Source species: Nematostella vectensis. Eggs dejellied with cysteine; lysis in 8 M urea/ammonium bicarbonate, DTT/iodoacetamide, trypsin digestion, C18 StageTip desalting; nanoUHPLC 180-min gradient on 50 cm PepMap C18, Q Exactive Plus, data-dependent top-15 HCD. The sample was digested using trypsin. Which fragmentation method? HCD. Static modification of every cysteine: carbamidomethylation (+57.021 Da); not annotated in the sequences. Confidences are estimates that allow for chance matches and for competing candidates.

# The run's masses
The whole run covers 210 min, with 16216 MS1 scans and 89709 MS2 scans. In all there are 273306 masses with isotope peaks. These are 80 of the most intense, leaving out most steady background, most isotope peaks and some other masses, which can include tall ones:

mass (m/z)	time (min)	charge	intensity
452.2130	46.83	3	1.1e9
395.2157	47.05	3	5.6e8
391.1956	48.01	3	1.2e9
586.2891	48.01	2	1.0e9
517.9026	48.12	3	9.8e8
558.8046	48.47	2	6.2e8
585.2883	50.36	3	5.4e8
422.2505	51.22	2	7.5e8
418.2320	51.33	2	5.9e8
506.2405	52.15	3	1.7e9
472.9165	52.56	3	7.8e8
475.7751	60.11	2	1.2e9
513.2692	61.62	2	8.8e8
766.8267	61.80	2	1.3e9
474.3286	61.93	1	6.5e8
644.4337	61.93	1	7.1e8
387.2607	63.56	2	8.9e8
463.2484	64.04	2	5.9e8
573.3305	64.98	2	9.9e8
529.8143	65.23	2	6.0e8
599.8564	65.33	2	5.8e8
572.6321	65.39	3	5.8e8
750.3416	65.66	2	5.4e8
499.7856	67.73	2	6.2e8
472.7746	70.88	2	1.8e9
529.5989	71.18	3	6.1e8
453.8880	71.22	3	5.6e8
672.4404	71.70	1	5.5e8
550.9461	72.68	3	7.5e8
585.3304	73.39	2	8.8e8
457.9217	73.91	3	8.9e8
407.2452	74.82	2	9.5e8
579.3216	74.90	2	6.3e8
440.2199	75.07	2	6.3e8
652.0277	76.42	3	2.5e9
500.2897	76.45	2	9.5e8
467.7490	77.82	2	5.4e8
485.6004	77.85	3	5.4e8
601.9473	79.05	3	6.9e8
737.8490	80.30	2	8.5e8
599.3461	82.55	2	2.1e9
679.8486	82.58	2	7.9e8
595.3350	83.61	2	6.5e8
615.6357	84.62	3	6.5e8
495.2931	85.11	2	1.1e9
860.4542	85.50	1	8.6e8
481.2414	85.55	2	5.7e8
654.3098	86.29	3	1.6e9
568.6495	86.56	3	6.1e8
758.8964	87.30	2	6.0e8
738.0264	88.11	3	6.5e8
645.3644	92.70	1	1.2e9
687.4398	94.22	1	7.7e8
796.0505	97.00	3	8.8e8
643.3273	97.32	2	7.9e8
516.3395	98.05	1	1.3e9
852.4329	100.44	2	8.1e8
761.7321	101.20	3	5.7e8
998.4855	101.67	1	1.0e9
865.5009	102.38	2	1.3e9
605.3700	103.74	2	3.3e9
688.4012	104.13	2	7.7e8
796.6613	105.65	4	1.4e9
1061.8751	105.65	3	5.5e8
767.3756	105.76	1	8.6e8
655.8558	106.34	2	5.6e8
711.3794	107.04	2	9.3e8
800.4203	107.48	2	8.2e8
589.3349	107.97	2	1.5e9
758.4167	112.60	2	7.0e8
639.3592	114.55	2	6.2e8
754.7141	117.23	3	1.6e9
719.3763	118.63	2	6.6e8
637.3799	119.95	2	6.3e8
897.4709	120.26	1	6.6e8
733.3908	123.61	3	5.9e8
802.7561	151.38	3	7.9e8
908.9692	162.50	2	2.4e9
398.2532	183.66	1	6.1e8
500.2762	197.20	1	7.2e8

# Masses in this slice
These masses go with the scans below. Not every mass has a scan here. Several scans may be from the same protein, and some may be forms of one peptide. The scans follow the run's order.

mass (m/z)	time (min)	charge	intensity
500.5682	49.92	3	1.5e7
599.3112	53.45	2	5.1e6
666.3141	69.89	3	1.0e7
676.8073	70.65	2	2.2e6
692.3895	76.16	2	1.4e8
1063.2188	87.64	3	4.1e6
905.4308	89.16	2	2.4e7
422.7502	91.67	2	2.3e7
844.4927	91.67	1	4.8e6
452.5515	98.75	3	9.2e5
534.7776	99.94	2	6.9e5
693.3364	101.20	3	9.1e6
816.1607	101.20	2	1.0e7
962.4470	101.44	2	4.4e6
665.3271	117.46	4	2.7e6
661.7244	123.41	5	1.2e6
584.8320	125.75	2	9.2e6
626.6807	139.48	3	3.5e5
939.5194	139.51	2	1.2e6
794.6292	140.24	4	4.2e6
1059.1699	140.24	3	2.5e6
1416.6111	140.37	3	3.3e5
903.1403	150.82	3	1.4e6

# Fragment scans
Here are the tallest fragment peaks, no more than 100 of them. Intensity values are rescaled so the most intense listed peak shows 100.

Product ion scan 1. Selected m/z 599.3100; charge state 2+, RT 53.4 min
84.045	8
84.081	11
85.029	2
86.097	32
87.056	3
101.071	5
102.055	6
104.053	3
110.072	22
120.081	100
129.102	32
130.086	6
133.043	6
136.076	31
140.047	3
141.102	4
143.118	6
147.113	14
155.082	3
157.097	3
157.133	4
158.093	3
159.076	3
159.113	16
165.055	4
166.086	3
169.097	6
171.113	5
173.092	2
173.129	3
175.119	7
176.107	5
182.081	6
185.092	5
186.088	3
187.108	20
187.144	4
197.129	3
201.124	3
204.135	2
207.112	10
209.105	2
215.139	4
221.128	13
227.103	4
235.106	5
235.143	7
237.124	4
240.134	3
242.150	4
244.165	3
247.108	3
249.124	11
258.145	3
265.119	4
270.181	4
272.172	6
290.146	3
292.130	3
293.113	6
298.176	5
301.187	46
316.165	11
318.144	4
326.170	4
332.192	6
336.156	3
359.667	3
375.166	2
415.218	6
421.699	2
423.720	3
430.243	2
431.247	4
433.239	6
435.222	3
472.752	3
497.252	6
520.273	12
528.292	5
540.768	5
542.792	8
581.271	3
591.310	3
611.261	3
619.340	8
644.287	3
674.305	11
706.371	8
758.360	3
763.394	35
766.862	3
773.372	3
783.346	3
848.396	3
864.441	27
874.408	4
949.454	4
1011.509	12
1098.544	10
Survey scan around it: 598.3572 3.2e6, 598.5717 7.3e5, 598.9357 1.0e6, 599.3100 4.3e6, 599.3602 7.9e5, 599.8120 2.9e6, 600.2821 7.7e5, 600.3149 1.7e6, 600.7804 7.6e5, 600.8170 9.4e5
Ions assigned:
84.045 → imm Q-NH3
84.081 → imm K-NH3
101.071 → imm Q
120.081 → imm F
129.102 → y1-H2O
130.086 → y1-NH3
147.113 → y1
159.113 → a2
169.097 → b2-H2O
187.108 → b2
258.145 → y2-NH3
316.165 → b3-H2O
318.144 → int(SFT-H2O)
332.192 → y3
336.156 → int(SFT)
423.720 → y9-H2O++
433.239 → y4
435.222 → b4
497.252 → y10-H2O++
520.273 → y5
540.768 → y11-H2O++
619.340 → y6
706.371 → y7
763.394 → y8
864.441 → y9
1011.509 → y10
1098.544 → y11
Sequence: VSFTGSVSTGQK (prob. 0.99)
Protein: Aldehyde dehydrogenase domain-containing protein (NEMVEDRAFT_v1g3850, A7T903)

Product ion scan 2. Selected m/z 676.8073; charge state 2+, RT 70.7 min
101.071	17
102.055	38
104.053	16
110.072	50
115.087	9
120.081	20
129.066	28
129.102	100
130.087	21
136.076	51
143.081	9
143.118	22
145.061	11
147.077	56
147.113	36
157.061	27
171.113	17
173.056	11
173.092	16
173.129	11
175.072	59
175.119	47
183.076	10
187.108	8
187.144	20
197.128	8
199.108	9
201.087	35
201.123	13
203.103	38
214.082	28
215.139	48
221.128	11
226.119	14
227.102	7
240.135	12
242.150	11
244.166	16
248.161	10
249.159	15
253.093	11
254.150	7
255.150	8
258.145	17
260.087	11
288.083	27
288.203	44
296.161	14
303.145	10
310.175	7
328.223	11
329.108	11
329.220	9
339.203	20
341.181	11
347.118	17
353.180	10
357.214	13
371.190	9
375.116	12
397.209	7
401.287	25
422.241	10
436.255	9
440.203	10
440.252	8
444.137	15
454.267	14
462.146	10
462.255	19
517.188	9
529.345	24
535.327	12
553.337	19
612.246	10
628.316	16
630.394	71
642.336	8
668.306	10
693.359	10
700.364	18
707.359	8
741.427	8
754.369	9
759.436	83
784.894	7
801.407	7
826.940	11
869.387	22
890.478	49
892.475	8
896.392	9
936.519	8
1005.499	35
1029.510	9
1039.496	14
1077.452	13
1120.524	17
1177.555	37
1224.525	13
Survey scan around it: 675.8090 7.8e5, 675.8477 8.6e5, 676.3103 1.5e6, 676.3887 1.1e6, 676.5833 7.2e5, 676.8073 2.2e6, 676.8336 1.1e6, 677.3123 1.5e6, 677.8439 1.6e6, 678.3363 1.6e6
Ions assigned:
120.081 → imm F
129.102 → y1-H2O
130.087 → y1-NH3
136.076 → imm Y
147.113 → y1
310.175 → y2
397.209 → y3
668.306 → p-NH3++
1077.452 → y8
1224.525 → y9
Sequence: KFDDWTYSYK (prob. 0.55)
Protein: Fibrinogen C-terminal domain-containing protein (NEMVEDRAFT_v1g239078, A7RL84), if the peptide is right

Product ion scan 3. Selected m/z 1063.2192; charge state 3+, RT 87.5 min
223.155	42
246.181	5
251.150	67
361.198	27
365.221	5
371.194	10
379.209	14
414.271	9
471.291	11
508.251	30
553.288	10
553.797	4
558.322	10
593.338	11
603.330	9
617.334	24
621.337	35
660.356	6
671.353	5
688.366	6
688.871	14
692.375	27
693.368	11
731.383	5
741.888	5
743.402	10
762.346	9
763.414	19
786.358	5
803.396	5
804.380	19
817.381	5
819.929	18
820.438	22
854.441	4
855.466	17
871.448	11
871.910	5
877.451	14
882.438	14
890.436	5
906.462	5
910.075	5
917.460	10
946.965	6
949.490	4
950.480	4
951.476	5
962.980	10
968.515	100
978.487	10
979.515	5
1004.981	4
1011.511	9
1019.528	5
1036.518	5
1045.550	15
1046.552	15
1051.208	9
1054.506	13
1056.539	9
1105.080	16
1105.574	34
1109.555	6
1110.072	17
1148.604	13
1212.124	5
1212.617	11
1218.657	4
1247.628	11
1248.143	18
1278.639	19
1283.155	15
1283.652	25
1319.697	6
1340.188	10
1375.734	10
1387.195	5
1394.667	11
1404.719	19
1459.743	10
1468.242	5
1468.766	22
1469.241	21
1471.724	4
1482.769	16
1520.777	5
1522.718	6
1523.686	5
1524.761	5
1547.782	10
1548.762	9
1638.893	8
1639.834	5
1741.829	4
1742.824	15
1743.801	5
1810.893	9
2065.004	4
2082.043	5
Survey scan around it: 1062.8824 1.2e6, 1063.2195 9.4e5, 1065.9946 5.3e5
Ions assigned:
223.155 → a2
246.181 → y2
251.150 → b2
361.198 → b3-H2O
371.194 → int(LQE)
379.209 → b3
414.271 → y4
471.291 → y5
508.251 → b4
553.288 → y11++
558.322 → y6
593.338 → a5
603.330 → b5-H2O
621.337 → b5
660.356 → y13++
688.366 → b13++
688.871 → b13++ isotope
692.375 → b6
741.888 → y14++
743.402 → y8
763.414 → b7
819.929 → y16++
820.438 → y16++ isotope
854.441 → y9-NH3
871.448 → y9
877.451 → b8
951.476 → y10-NH3
968.515 → y10
978.487 → b9
1019.528 → y20++
1056.539 → p-H2O+++
1105.574 → y11
1109.555 → b21++
1148.604 → b11
1212.124 → y24++
1212.617 → y24++ isotope
1218.657 → y12
1247.628 → y25++
1283.155 → y26++
1283.652 → y26++ isotope
1319.697 → y13
1375.734 → b13
1459.743 → y29-NH3++
1468.242 → y29++
1482.769 → y14
1547.782 → b15
1810.893 → y18
Sequence: HLQEIAANTGLNLGDGVYTLHPQGQSGPAVK with an M+2 precursor (prob. 0.98)
Protein: Fibrinogen C-terminal domain-containing protein (NEMVEDRAFT_v1g239078, A7RL84)

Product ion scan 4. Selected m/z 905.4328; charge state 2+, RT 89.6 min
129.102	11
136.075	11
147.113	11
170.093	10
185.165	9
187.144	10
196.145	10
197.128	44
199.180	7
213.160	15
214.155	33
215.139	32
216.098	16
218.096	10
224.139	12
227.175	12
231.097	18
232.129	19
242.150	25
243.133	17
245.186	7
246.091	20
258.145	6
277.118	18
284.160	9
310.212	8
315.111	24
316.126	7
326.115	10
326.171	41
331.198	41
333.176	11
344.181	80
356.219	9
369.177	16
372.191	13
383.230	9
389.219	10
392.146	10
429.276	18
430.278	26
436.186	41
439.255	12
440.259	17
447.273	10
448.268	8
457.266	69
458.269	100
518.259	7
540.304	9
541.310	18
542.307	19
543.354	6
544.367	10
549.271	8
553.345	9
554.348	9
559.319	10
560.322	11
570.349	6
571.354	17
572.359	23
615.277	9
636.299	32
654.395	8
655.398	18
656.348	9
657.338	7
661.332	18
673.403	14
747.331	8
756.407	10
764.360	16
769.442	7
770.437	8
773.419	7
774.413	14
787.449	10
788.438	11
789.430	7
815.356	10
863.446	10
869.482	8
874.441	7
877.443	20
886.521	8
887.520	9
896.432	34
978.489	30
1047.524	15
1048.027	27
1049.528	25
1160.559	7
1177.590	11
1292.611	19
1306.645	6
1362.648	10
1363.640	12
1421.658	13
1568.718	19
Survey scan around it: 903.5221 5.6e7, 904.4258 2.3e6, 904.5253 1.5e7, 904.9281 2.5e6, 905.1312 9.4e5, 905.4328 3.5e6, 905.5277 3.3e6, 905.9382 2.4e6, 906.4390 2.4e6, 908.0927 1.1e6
Ions assigned:
129.102 → y1-H2O
147.113 → y1
214.155 → a2
224.139 → b2-H2O
242.150 → b2
258.145 → y2-H2O
372.191 → b3-NH3
389.219 → b3
392.146 → int(FED)
436.186 → y3
518.259 → b4
549.271 → y4
615.277 → b5-H2O
636.299 → y5
747.331 → y6-NH3
764.360 → y6
815.356 → b7-NH3
877.443 → y7
896.432 → p-H2O++
978.489 → y8
1049.528 → y9
1160.559 → y10-NH3
1177.590 → y10
1292.611 → y11
1421.658 → y12
1568.718 → y13
Sequence: QLFEDQATLQSICEK (prob. 0.90)
Protein: Exportin-2 (NEMVEDRAFT_v1g185581, A7S4K7)

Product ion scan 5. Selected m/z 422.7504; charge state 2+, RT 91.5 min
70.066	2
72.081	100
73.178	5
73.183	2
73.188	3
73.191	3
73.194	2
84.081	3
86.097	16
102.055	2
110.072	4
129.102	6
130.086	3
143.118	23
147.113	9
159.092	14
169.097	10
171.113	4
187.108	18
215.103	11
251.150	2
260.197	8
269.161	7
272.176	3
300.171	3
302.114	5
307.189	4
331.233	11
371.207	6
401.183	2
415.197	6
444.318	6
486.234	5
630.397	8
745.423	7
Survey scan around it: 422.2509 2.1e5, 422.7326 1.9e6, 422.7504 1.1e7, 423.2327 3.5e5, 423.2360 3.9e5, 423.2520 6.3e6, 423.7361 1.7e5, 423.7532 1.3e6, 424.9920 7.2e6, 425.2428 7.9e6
Ions assigned:
72.081 → imm V
84.081 → imm K-NH3
86.097 → imm L/I
129.102 → y1-H2O
130.086 → y1-NH3
147.113 → y1
159.092 → imm W
187.108 → a2
215.103 → b2
260.197 → y2
272.176 → int(WL-CO)
300.171 → int(WL)
302.114 → int(DW)
307.189 → y5-NH3++
331.233 → y3
371.207 → int(WLA)
401.183 → b3
415.197 → int(DWL)
444.318 → y4
486.234 → int(DWLA)
630.397 → y5
745.423 → y6
Sequence: VDWLALK (prob. 0.99)
Protein: Kazal-like domain-containing protein (NEMVEDRAFT_v1g213018, A7SJ03)

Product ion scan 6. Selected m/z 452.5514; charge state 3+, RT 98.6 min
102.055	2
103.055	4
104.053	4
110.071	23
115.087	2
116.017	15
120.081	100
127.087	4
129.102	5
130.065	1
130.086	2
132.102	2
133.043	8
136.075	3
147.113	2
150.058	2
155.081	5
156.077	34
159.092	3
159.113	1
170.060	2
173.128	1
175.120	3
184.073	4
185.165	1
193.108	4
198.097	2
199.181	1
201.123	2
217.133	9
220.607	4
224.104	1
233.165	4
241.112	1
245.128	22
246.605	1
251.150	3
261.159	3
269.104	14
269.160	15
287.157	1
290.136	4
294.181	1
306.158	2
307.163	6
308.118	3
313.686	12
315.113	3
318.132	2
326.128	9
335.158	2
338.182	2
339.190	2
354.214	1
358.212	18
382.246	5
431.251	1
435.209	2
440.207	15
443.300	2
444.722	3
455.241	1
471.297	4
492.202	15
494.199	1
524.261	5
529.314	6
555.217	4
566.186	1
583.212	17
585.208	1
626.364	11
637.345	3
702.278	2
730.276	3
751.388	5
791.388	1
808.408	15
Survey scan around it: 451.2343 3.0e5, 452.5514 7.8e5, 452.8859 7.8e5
Ions assigned:
104.053 → imm M
110.071 → imm H
120.081 → imm F
127.087 → int(GP-CO)
133.043 → imm C(cam)
155.081 → int(GP)
156.077 → y1
217.133 → int(FP-CO)
233.165 → int(FI-CO)
241.112 → a2
245.128 → int(FP)
251.150 → y2-H2O
261.159 → int(FI)
269.104 → b2
269.160 → y2
308.118 → b3-H2O
313.686 → y5++
315.113 → int(GPC)
326.128 → b3
358.212 → int(PFI)
382.246 → y3
471.297 → int(PFIL)
529.314 → y4
555.217 → a5
583.212 → b5
626.364 → y5
730.276 → b6
Sequence: HMGPCFPFILH (prob. 0.99)
Protein: Kazal-like domain-containing protein (NEMVEDRAFT_v1g213018, A7SJ03)

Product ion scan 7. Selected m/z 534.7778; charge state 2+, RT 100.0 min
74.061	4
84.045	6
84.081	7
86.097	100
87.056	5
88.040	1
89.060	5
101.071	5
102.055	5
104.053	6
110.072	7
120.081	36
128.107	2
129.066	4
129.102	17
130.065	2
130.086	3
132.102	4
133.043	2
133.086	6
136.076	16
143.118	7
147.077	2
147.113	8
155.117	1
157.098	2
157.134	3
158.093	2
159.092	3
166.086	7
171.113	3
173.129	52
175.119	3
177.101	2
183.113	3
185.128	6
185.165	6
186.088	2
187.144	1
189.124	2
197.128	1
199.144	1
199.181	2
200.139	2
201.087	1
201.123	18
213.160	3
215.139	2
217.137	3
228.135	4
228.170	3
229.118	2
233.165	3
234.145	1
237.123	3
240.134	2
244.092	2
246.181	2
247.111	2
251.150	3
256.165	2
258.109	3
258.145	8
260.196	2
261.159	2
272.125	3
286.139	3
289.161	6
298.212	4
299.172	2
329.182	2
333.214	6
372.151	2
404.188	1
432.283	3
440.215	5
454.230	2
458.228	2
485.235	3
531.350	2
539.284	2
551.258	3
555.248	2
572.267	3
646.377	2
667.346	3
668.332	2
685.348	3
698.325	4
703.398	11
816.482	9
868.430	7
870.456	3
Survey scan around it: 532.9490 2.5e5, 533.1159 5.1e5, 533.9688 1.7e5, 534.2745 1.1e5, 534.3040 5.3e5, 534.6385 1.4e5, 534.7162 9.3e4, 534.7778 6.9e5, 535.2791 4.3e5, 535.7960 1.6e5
Ions assigned:
86.097 → imm L/I
87.056 → imm N
88.040 → imm D
120.081 → imm F
143.118 → int(LG-CO)
158.093 → y1-NH3
171.113 → int(LG)
173.129 → a2
175.119 → y1
183.113 → b2-H2O
201.123 → b2
233.165 → int(LF-CO)
240.134 → b3-H2O
258.145 → b3
261.159 → int(LF)
289.161 → y2
404.188 → y3
551.258 → y4
698.325 → y5
868.430 → y7
Sequence: SLGLFFDNR (prob. 0.99)
Protein: Ubiquitin-protein ligase E3A (NEMVEDRAFT_v1g243312, A7S732)

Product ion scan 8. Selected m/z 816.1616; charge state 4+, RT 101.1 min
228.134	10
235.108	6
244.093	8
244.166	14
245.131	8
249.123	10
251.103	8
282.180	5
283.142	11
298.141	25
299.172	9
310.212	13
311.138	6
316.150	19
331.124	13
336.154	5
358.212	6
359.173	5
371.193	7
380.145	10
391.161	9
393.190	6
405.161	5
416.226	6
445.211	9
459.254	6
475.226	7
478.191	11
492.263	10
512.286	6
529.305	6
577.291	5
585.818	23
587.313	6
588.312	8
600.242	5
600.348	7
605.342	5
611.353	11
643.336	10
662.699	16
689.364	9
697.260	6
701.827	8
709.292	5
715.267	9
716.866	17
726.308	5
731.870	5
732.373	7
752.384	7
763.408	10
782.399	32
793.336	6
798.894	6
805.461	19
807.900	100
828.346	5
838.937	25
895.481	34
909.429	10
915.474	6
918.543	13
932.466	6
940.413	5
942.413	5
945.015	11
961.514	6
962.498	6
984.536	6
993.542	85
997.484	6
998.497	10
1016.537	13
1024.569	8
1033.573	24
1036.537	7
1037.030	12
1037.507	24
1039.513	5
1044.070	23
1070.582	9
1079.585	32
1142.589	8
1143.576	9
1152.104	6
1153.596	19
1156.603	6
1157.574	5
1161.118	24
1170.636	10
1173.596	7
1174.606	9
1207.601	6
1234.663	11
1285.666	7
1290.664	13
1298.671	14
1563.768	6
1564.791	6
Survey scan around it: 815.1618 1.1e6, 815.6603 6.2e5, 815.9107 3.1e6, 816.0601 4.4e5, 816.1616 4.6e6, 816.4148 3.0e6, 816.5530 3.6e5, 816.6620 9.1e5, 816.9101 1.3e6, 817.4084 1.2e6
Ions assigned:
228.134 → int(NL)
235.108 → int(FS)
244.093 → int(NE)
244.166 → y2
249.123 → int(TF)
283.142 → int(FY-CO)
298.141 → b3-H2O
310.212 → int(PVL)
311.138 → int(FY)
316.150 → b3
331.124 → int(SNE)
336.154 → int(TFS)
358.212 → y3
391.161 → int(NEF)
445.211 → b4-H2O
459.254 → y4
478.191 → int(FSNE)
577.291 → y10++
587.313 → y5
588.312 → y5 isotope
662.699 → y18+++
731.870 → y13++
732.373 → y13++ isotope
782.399 → y14++
793.336 → b7
838.937 → y15++
895.481 → y16++
915.474 → y8
940.413 → b8
945.015 → y17++
984.536 → y18-H2O++
993.542 → y18++
1016.537 → y9
1044.070 → y19++
1070.582 → y20-H2O++
1079.585 → y20++
1152.104 → y21-H2O++
1153.596 → y10
1161.118 → y21++
1173.596 → b21++
1234.663 → y22++
1290.664 → y11
1563.768 → y14
1564.791 → y28-NH3++
Sequence: DVTFSNEFYATPVLITTAHHTTNLQTNPK with an M+1 precursor (prob. 0.99)
Protein: Kazal-like domain-containing protein (NEMVEDRAFT_v1g213018, A7SJ03)

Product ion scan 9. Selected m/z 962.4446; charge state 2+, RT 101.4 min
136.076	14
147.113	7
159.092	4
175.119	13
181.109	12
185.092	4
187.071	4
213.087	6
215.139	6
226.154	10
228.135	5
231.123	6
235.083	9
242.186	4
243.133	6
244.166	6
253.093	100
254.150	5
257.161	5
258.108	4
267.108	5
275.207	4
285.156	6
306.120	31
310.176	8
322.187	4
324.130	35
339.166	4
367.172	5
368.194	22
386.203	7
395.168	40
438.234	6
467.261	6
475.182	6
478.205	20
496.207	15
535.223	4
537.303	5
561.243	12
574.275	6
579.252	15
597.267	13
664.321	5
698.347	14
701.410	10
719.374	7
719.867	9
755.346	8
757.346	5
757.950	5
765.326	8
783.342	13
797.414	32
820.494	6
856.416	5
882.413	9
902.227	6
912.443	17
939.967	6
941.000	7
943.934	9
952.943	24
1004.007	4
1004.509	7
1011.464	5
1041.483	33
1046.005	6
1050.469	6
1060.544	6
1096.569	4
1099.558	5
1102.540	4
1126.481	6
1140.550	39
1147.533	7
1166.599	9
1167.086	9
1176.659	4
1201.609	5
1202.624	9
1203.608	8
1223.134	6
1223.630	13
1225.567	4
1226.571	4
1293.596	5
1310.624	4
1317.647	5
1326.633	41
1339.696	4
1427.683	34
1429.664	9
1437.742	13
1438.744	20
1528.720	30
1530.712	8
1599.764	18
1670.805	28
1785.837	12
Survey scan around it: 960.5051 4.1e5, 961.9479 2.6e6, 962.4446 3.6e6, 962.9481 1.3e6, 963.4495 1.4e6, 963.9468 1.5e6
Ions assigned:
159.092 → imm W
175.119 → y1
187.071 → int(DA)
235.083 → b2-H2O
253.093 → b2
258.108 → int(DAA)
306.120 → b3-H2O
322.187 → y2
324.130 → b3
367.172 → a4
395.168 → b4
478.205 → b5-H2O
579.252 → b6-H2O
597.267 → b6
698.347 → y6
755.346 → a7
765.326 → b7-H2O
783.342 → b7
797.414 → y7
882.413 → b8
912.443 → y8
952.943 → p-H2O++
1011.464 → b9
1041.483 → y9
1126.481 → b10
1140.550 → y10
1326.633 → y11
1427.683 → y12
1528.720 → y13
1599.764 → y14
1670.805 → y15
1785.837 → y16
Sequence: HDAATTWVEDVTTSSFR with an M+1 precursor (prob. 0.99)
Protein: Kazal-like domain-containing protein (NEMVEDRAFT_v1g213018, A7SJ03)

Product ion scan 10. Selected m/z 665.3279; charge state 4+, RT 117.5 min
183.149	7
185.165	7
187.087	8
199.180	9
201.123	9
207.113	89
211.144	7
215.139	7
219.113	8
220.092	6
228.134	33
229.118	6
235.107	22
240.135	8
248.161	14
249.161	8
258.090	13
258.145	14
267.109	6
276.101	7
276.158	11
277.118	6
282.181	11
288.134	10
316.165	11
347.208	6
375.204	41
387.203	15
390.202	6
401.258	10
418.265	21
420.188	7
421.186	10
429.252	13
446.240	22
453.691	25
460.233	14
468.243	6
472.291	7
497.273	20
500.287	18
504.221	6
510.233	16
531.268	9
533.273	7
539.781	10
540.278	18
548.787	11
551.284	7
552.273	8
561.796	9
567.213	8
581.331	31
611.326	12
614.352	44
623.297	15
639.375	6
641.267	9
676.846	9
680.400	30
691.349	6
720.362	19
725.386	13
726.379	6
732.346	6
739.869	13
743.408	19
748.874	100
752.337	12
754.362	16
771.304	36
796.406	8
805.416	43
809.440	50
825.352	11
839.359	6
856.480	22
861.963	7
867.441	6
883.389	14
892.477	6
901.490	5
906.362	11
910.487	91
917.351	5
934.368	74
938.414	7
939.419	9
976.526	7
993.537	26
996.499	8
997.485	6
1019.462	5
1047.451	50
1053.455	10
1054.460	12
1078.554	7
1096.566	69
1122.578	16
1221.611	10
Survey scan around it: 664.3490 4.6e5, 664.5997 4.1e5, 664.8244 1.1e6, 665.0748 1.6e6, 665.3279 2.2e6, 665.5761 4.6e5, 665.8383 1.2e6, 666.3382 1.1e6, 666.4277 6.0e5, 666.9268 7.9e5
Ions assigned:
258.090 → int(GSM-H2O)
258.145 → y2-H2O
276.101 → int(GSM)
276.158 → y2
468.243 → int(PAGLE)
497.273 → y9++
561.796 → y10++
567.213 → b5
611.326 → y11++
614.352 → y6
676.846 → y12++
720.362 → y13++
725.386 → y7-H2O
739.869 → y14-H2O++
748.874 → y14++
771.304 → b7
796.406 → y15-H2O++
805.416 → y15++
856.480 → y8
861.963 → y16++
917.351 → b8-NH3
934.368 → b8
993.537 → y9
1019.462 → a9
1047.451 → b9
1122.578 → y10
Sequence: ANDHEGFYLLGSMVEHIEPAGLEK with an M+2 precursor (prob. 0.99)
Protein: Exportin-2 (NEMVEDRAFT_v1g185581, A7S4K7)

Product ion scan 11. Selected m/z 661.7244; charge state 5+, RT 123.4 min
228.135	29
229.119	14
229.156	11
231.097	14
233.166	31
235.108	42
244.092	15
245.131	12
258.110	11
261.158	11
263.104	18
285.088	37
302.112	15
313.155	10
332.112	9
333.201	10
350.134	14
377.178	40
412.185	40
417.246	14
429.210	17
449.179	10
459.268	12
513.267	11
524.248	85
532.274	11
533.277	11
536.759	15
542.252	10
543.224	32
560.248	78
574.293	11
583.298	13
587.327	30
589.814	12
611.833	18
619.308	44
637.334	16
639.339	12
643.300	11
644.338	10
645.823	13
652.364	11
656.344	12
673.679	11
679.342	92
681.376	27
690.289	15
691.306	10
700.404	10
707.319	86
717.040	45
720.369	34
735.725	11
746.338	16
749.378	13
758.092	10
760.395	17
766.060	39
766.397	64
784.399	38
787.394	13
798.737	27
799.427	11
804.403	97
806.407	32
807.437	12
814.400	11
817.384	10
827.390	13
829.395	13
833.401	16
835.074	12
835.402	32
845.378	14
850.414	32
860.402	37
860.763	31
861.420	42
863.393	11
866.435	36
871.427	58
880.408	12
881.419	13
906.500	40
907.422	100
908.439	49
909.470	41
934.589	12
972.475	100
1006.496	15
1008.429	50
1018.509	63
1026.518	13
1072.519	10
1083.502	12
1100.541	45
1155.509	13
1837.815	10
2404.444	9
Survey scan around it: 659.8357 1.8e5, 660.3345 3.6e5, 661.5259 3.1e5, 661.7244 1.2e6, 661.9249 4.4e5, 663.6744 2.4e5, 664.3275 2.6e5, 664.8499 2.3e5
Ions assigned:
244.092 → b2
350.134 → int(FSD)
377.178 → y3
449.179 → int(FWD)
524.248 → y4
542.252 → y9-NH3++
619.308 → y10++
637.334 → y5
679.342 → y17+++
717.040 → y18+++
766.060 → y19+++
766.397 → y6-H2O
784.399 → y6
804.403 → y20+++
833.401 → y14++
866.435 → y21+++
871.427 → y7
972.475 → y8
1018.509 → y17++
1083.502 → y9-NH3
1100.541 → y9
Sequence: QDANMFWDFITLRPETTHQTSFLFSDR with an M+1 precursor (prob. 0.80); else QDAN[+0.9840]MFWDFITLRPETTHQTSFLFSDR (prob. 0.05)
Protein: Catalase core domain-containing protein (NEMVEDRAFT_v1g103289, A7S3R1)

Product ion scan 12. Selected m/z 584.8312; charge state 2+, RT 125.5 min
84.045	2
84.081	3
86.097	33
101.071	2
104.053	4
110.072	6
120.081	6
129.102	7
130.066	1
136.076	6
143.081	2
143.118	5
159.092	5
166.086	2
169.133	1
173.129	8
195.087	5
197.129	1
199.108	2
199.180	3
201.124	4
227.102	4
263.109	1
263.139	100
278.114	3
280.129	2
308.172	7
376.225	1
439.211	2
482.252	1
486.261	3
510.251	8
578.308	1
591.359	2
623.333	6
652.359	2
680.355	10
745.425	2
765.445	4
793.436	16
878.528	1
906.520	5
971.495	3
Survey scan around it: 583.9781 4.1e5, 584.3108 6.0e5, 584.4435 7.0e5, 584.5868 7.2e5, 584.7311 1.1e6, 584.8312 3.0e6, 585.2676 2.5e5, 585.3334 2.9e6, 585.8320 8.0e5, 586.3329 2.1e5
Ions assigned: none made
Sequence: not identified

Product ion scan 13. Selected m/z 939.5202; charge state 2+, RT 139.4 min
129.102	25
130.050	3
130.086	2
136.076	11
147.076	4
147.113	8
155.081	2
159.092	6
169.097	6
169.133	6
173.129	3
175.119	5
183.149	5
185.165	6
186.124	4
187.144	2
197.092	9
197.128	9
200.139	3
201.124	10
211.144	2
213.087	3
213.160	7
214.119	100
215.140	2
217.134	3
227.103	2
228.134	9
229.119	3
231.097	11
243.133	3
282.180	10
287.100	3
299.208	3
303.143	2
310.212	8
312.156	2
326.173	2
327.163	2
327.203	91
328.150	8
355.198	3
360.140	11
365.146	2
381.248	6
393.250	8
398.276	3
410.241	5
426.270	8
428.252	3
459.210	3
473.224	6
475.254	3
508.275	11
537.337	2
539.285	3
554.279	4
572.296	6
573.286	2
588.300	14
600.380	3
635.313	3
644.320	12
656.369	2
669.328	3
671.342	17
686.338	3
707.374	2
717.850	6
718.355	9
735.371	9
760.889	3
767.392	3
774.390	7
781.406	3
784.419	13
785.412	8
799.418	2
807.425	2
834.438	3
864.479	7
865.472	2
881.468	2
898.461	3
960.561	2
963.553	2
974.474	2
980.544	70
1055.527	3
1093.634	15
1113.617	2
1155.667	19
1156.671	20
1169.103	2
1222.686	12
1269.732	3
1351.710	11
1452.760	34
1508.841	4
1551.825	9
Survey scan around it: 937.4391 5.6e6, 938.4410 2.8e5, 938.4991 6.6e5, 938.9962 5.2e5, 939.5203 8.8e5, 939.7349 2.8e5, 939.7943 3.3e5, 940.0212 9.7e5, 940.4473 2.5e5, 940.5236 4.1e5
Ions assigned:
129.102 → y1-H2O
130.086 → y1-NH3
136.076 → imm Y
147.113 → y1
169.133 → int(PV-CO)
173.129 → int(VT-CO)
183.149 → int(IP-CO)
185.165 → int(LV-CO)
186.124 → a2
197.092 → b2-NH3
197.128 → int(PV)
200.139 → int(NL-CO)
201.124 → int(VT)
211.144 → int(IP)
213.087 → int(TE-H2O)
213.160 → int(LV)
214.119 → b2
215.140 → int(EI-CO)
228.134 → int(NL)
231.097 → int(TE)
243.133 → int(EI)
299.208 → a3
310.212 → int(IPV)
327.203 → b3
360.140 → int(TEE)
393.250 → y3
398.276 → a4
426.270 → b4
428.252 → int(NLVT)
459.210 → int(VTEE)
473.224 → int(TEEI)
508.275 → y4
588.300 → int(PVIYD)
656.369 → b6
671.342 → y5
735.371 → int(PVIYDF)
767.392 → b7-H2O
784.419 → y6
785.412 → b7
865.472 → y7-H2O
881.468 → b8-NH3
980.544 → y8
1093.634 → y9
1222.686 → y10
1351.710 → y11
1452.760 → y12
1551.825 → y13
Sequence: VNLVTEEIPVIYDFVK (prob. 0.99)
Protein: Pyroglutamyl-peptidase I (NEMVEDRAFT_v1g212899, A7SIQ9)

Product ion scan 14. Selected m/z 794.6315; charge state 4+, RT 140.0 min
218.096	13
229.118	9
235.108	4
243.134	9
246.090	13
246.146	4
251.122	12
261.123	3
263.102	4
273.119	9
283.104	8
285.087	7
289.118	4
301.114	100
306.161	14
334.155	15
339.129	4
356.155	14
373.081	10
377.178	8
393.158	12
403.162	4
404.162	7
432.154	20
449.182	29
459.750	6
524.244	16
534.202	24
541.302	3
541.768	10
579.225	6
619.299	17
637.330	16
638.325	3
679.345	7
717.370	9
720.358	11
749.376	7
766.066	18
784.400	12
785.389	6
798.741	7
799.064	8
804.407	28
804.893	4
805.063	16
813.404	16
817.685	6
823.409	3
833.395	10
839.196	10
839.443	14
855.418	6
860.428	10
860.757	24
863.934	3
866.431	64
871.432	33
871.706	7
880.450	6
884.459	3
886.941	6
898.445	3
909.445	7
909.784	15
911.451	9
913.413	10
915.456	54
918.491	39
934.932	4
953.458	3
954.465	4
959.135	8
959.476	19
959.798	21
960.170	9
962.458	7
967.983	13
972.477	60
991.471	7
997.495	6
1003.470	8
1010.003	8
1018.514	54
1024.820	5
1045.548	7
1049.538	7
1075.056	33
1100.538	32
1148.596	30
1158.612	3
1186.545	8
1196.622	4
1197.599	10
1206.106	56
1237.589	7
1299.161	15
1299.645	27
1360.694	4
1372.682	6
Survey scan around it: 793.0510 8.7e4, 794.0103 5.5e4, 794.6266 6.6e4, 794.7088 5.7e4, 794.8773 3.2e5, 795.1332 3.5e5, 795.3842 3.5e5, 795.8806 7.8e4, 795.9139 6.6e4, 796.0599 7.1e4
Ions assigned:
218.096 → int(NM-CO)
235.108 → int(SF)
246.090 → int(NM)
263.102 → int(DF)
273.119 → a3
283.104 → b3-H2O
301.114 → b3
306.161 → int(FW-CO)
334.155 → int(FW)
377.178 → y3
393.158 → int(NMF)
404.162 → a4
432.154 → b4
449.182 → int(FWD)
524.244 → y4
541.768 → y9-H2O++
579.225 → b5
619.299 → y10++
637.330 → y5
679.345 → y17+++
720.358 → y12++
766.066 → y19+++
784.400 → y6
804.407 → y20+++
833.395 → y14++
866.431 → y21+++
871.432 → y7
911.451 → y15++
915.456 → y22+++
954.465 → y8-H2O
959.135 → y23+++
959.476 → y16-NH3++
967.983 → y16++
972.477 → y8
1010.003 → y17-NH3++
1018.514 → y17++
1075.056 → y18++
1100.538 → y9
1148.596 → y19++
1197.599 → y20-NH3++
1206.106 → y20++
1237.589 → y10
1299.161 → y21++
1372.682 → y22++
Sequence: DANMFWDFITLRPETTHQTSFLFSDR (prob. 0.99)
Protein: Catalase core domain-containing protein (NEMVEDRAFT_v1g103289, A7S3R1)

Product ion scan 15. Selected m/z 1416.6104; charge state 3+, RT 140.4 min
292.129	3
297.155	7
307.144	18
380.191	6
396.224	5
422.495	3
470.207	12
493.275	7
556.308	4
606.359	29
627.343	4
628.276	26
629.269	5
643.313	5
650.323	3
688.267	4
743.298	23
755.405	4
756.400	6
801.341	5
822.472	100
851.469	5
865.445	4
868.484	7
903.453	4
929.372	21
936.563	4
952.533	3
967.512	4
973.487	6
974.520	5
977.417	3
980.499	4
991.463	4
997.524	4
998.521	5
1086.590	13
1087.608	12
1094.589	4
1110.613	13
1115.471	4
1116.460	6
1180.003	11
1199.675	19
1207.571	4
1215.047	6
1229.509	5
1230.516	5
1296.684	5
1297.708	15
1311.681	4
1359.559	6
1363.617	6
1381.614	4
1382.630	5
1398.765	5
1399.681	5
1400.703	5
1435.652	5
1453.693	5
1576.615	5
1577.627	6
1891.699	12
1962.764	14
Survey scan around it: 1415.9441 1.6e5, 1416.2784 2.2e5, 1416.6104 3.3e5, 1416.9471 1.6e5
Ions assigned:
297.155 → int(PAGA)
307.144 → y2
396.224 → int(PAGAV)
470.207 → y3
628.276 → y5
743.298 → y6
929.372 → y7
1115.471 → y8
1229.509 → y9
1230.516 → y9 isotope
1363.617 → b13-H2O
1381.614 → b13
1435.652 → b14-NH3
1576.615 → y12
1577.627 → y12 isotope
1891.699 → y15
1962.764 → y16
Sequence: ATPDGGNTYIDYIAYQGSPAGAVAGEESMENWWDGTYCK with an M+3 precursor (prob. 0.80)
Protein: Kazal-like domain-containing protein (NEMVEDRAFT_v1g213018, A7SJ03), if the peptide is right

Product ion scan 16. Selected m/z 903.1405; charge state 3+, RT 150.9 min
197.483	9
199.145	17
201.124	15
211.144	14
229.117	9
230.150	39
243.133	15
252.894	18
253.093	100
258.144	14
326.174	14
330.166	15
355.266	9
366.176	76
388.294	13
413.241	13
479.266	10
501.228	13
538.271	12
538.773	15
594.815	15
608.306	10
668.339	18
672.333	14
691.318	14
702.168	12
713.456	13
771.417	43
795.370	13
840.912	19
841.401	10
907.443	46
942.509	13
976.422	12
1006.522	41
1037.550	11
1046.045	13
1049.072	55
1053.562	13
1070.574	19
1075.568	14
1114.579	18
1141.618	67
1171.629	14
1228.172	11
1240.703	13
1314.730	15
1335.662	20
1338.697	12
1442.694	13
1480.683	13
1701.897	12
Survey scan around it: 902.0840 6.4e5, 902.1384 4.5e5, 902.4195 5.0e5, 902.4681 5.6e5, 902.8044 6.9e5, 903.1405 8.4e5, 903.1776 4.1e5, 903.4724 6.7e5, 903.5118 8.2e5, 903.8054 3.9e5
Ions assigned:
201.124 → int(SL)
211.144 → int(PL)
229.117 → int(LD)
243.133 → int(IE)
253.093 → b2
326.174 → int(PLD)
330.166 → int(SLE)
366.176 → b3
388.294 → y3
479.266 → b4
538.271 → b10-H2O++
538.773 → b10-H2O++ isotope
594.815 → b11-H2O++
608.306 → b5
668.339 → b12++
713.456 → y6
907.443 → b8
942.509 → y8
1006.522 → b9
1053.562 → y9-NH3
1070.574 → y9
1114.579 → y20++
1141.618 → y10
1240.703 → y11
1335.662 → b12
Sequence: DHLIEDALVSLEMVAQDNPLDLKK with an M+1 precursor (prob. 0.99)
Protein: Ubiquitin-protein ligase E3A (NEMVEDRAFT_v1g243312, A7S732)

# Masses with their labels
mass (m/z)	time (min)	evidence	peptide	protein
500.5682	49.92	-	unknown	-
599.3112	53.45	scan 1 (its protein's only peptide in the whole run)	VSFTGSVSTGQK	Aldehyde dehydrogenase domain-containing protein (A7T903) (rests on one peptide)
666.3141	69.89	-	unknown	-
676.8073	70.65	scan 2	KFDDWTYSYK (uncertain)	Fibrinogen C-terminal domain-containing protein (A7RL84), if the peptide is right
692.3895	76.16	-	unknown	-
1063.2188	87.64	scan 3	HLQEIAANTGLNLGDGVYTLHPQGQSGPAVK with an M+2 precursor	Fibrinogen C-terminal domain-containing protein (A7RL84)
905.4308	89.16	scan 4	QLFEDQATLQSICEK	Exportin-2 (A7S4K7)
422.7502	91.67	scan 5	VDWLALK	Kazal-like domain-containing protein (A7SJ03)
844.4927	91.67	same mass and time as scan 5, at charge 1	VDWLALK	Kazal-like domain-containing protein (A7SJ03)
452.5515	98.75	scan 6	HMGPCFPFILH	Kazal-like domain-containing protein (A7SJ03)
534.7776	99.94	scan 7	SLGLFFDNR	Ubiquitin-protein ligase E3A (A7S732)
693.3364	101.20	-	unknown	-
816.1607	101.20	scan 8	DVTFSNEFYATPVLITTAHHTTNLQTNPK with an M+1 precursor	Kazal-like domain-containing protein (A7SJ03)
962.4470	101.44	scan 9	HDAATTWVEDVTTSSFR with an M+1 precursor	Kazal-like domain-containing protein (A7SJ03)
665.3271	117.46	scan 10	ANDHEGFYLLGSMVEHIEPAGLEK with an M+2 precursor	Exportin-2 (A7S4K7)
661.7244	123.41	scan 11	QDANMFWDFITLRPETTHQTSFLFSDR with an M+1 precursor (uncertain)	Catalase core domain-containing protein (A7S3R1)
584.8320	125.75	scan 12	unknown	-
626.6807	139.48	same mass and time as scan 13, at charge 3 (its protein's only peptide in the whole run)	VNLVTEEIPVIYDFVK	Pyroglutamyl-peptidase I (A7SIQ9) (rests on one peptide)
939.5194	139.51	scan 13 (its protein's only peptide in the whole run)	VNLVTEEIPVIYDFVK	Pyroglutamyl-peptidase I (A7SIQ9) (rests on one peptide)
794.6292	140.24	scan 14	DANMFWDFITLRPETTHQTSFLFSDR	Catalase core domain-containing protein (A7S3R1)
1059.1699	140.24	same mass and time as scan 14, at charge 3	DANMFWDFITLRPETTHQTSFLFSDR	Catalase core domain-containing protein (A7S3R1)
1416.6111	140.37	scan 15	ATPDGGNTYIDYIAYQGSPAGAVAGEESMENWWDGTYCK with an M+3 precursor (uncertain)	Kazal-like domain-containing protein (A7SJ03), if the peptide is right
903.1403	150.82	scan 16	DHLIEDALVSLEMVAQDNPLDLKK with an M+1 precursor	Ubiquitin-protein ligase E3A (A7S732)

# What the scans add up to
- Scans 4 and 10: 2 peptides of Exportin-2 (NEMVEDRAFT_v1g185581, A7S4K7). These scans cover residues 290-304 and 698-721 of its 926 residues.
- Scans 5, 6, 8 and 9: 4 peptides of Kazal-like domain-containing protein (NEMVEDRAFT_v1g213018, A7SJ03). These scans cover residues 220-226, 259-287, 401-411 and 555-571 of its 675 residues. Scan 15 may belong here too.
- Scans 7 and 16: 2 peptides of Ubiquitin-protein ligase E3A (NEMVEDRAFT_v1g243312, A7S732). These scans cover residues 412-420 and 452-475 of its 797 residues.
- Scans 11 and 14: 2 peptides of Catalase core domain-containing protein (NEMVEDRAFT_v1g103289, A7S3R1). These scans cover residues 1-27 of its 98 residues.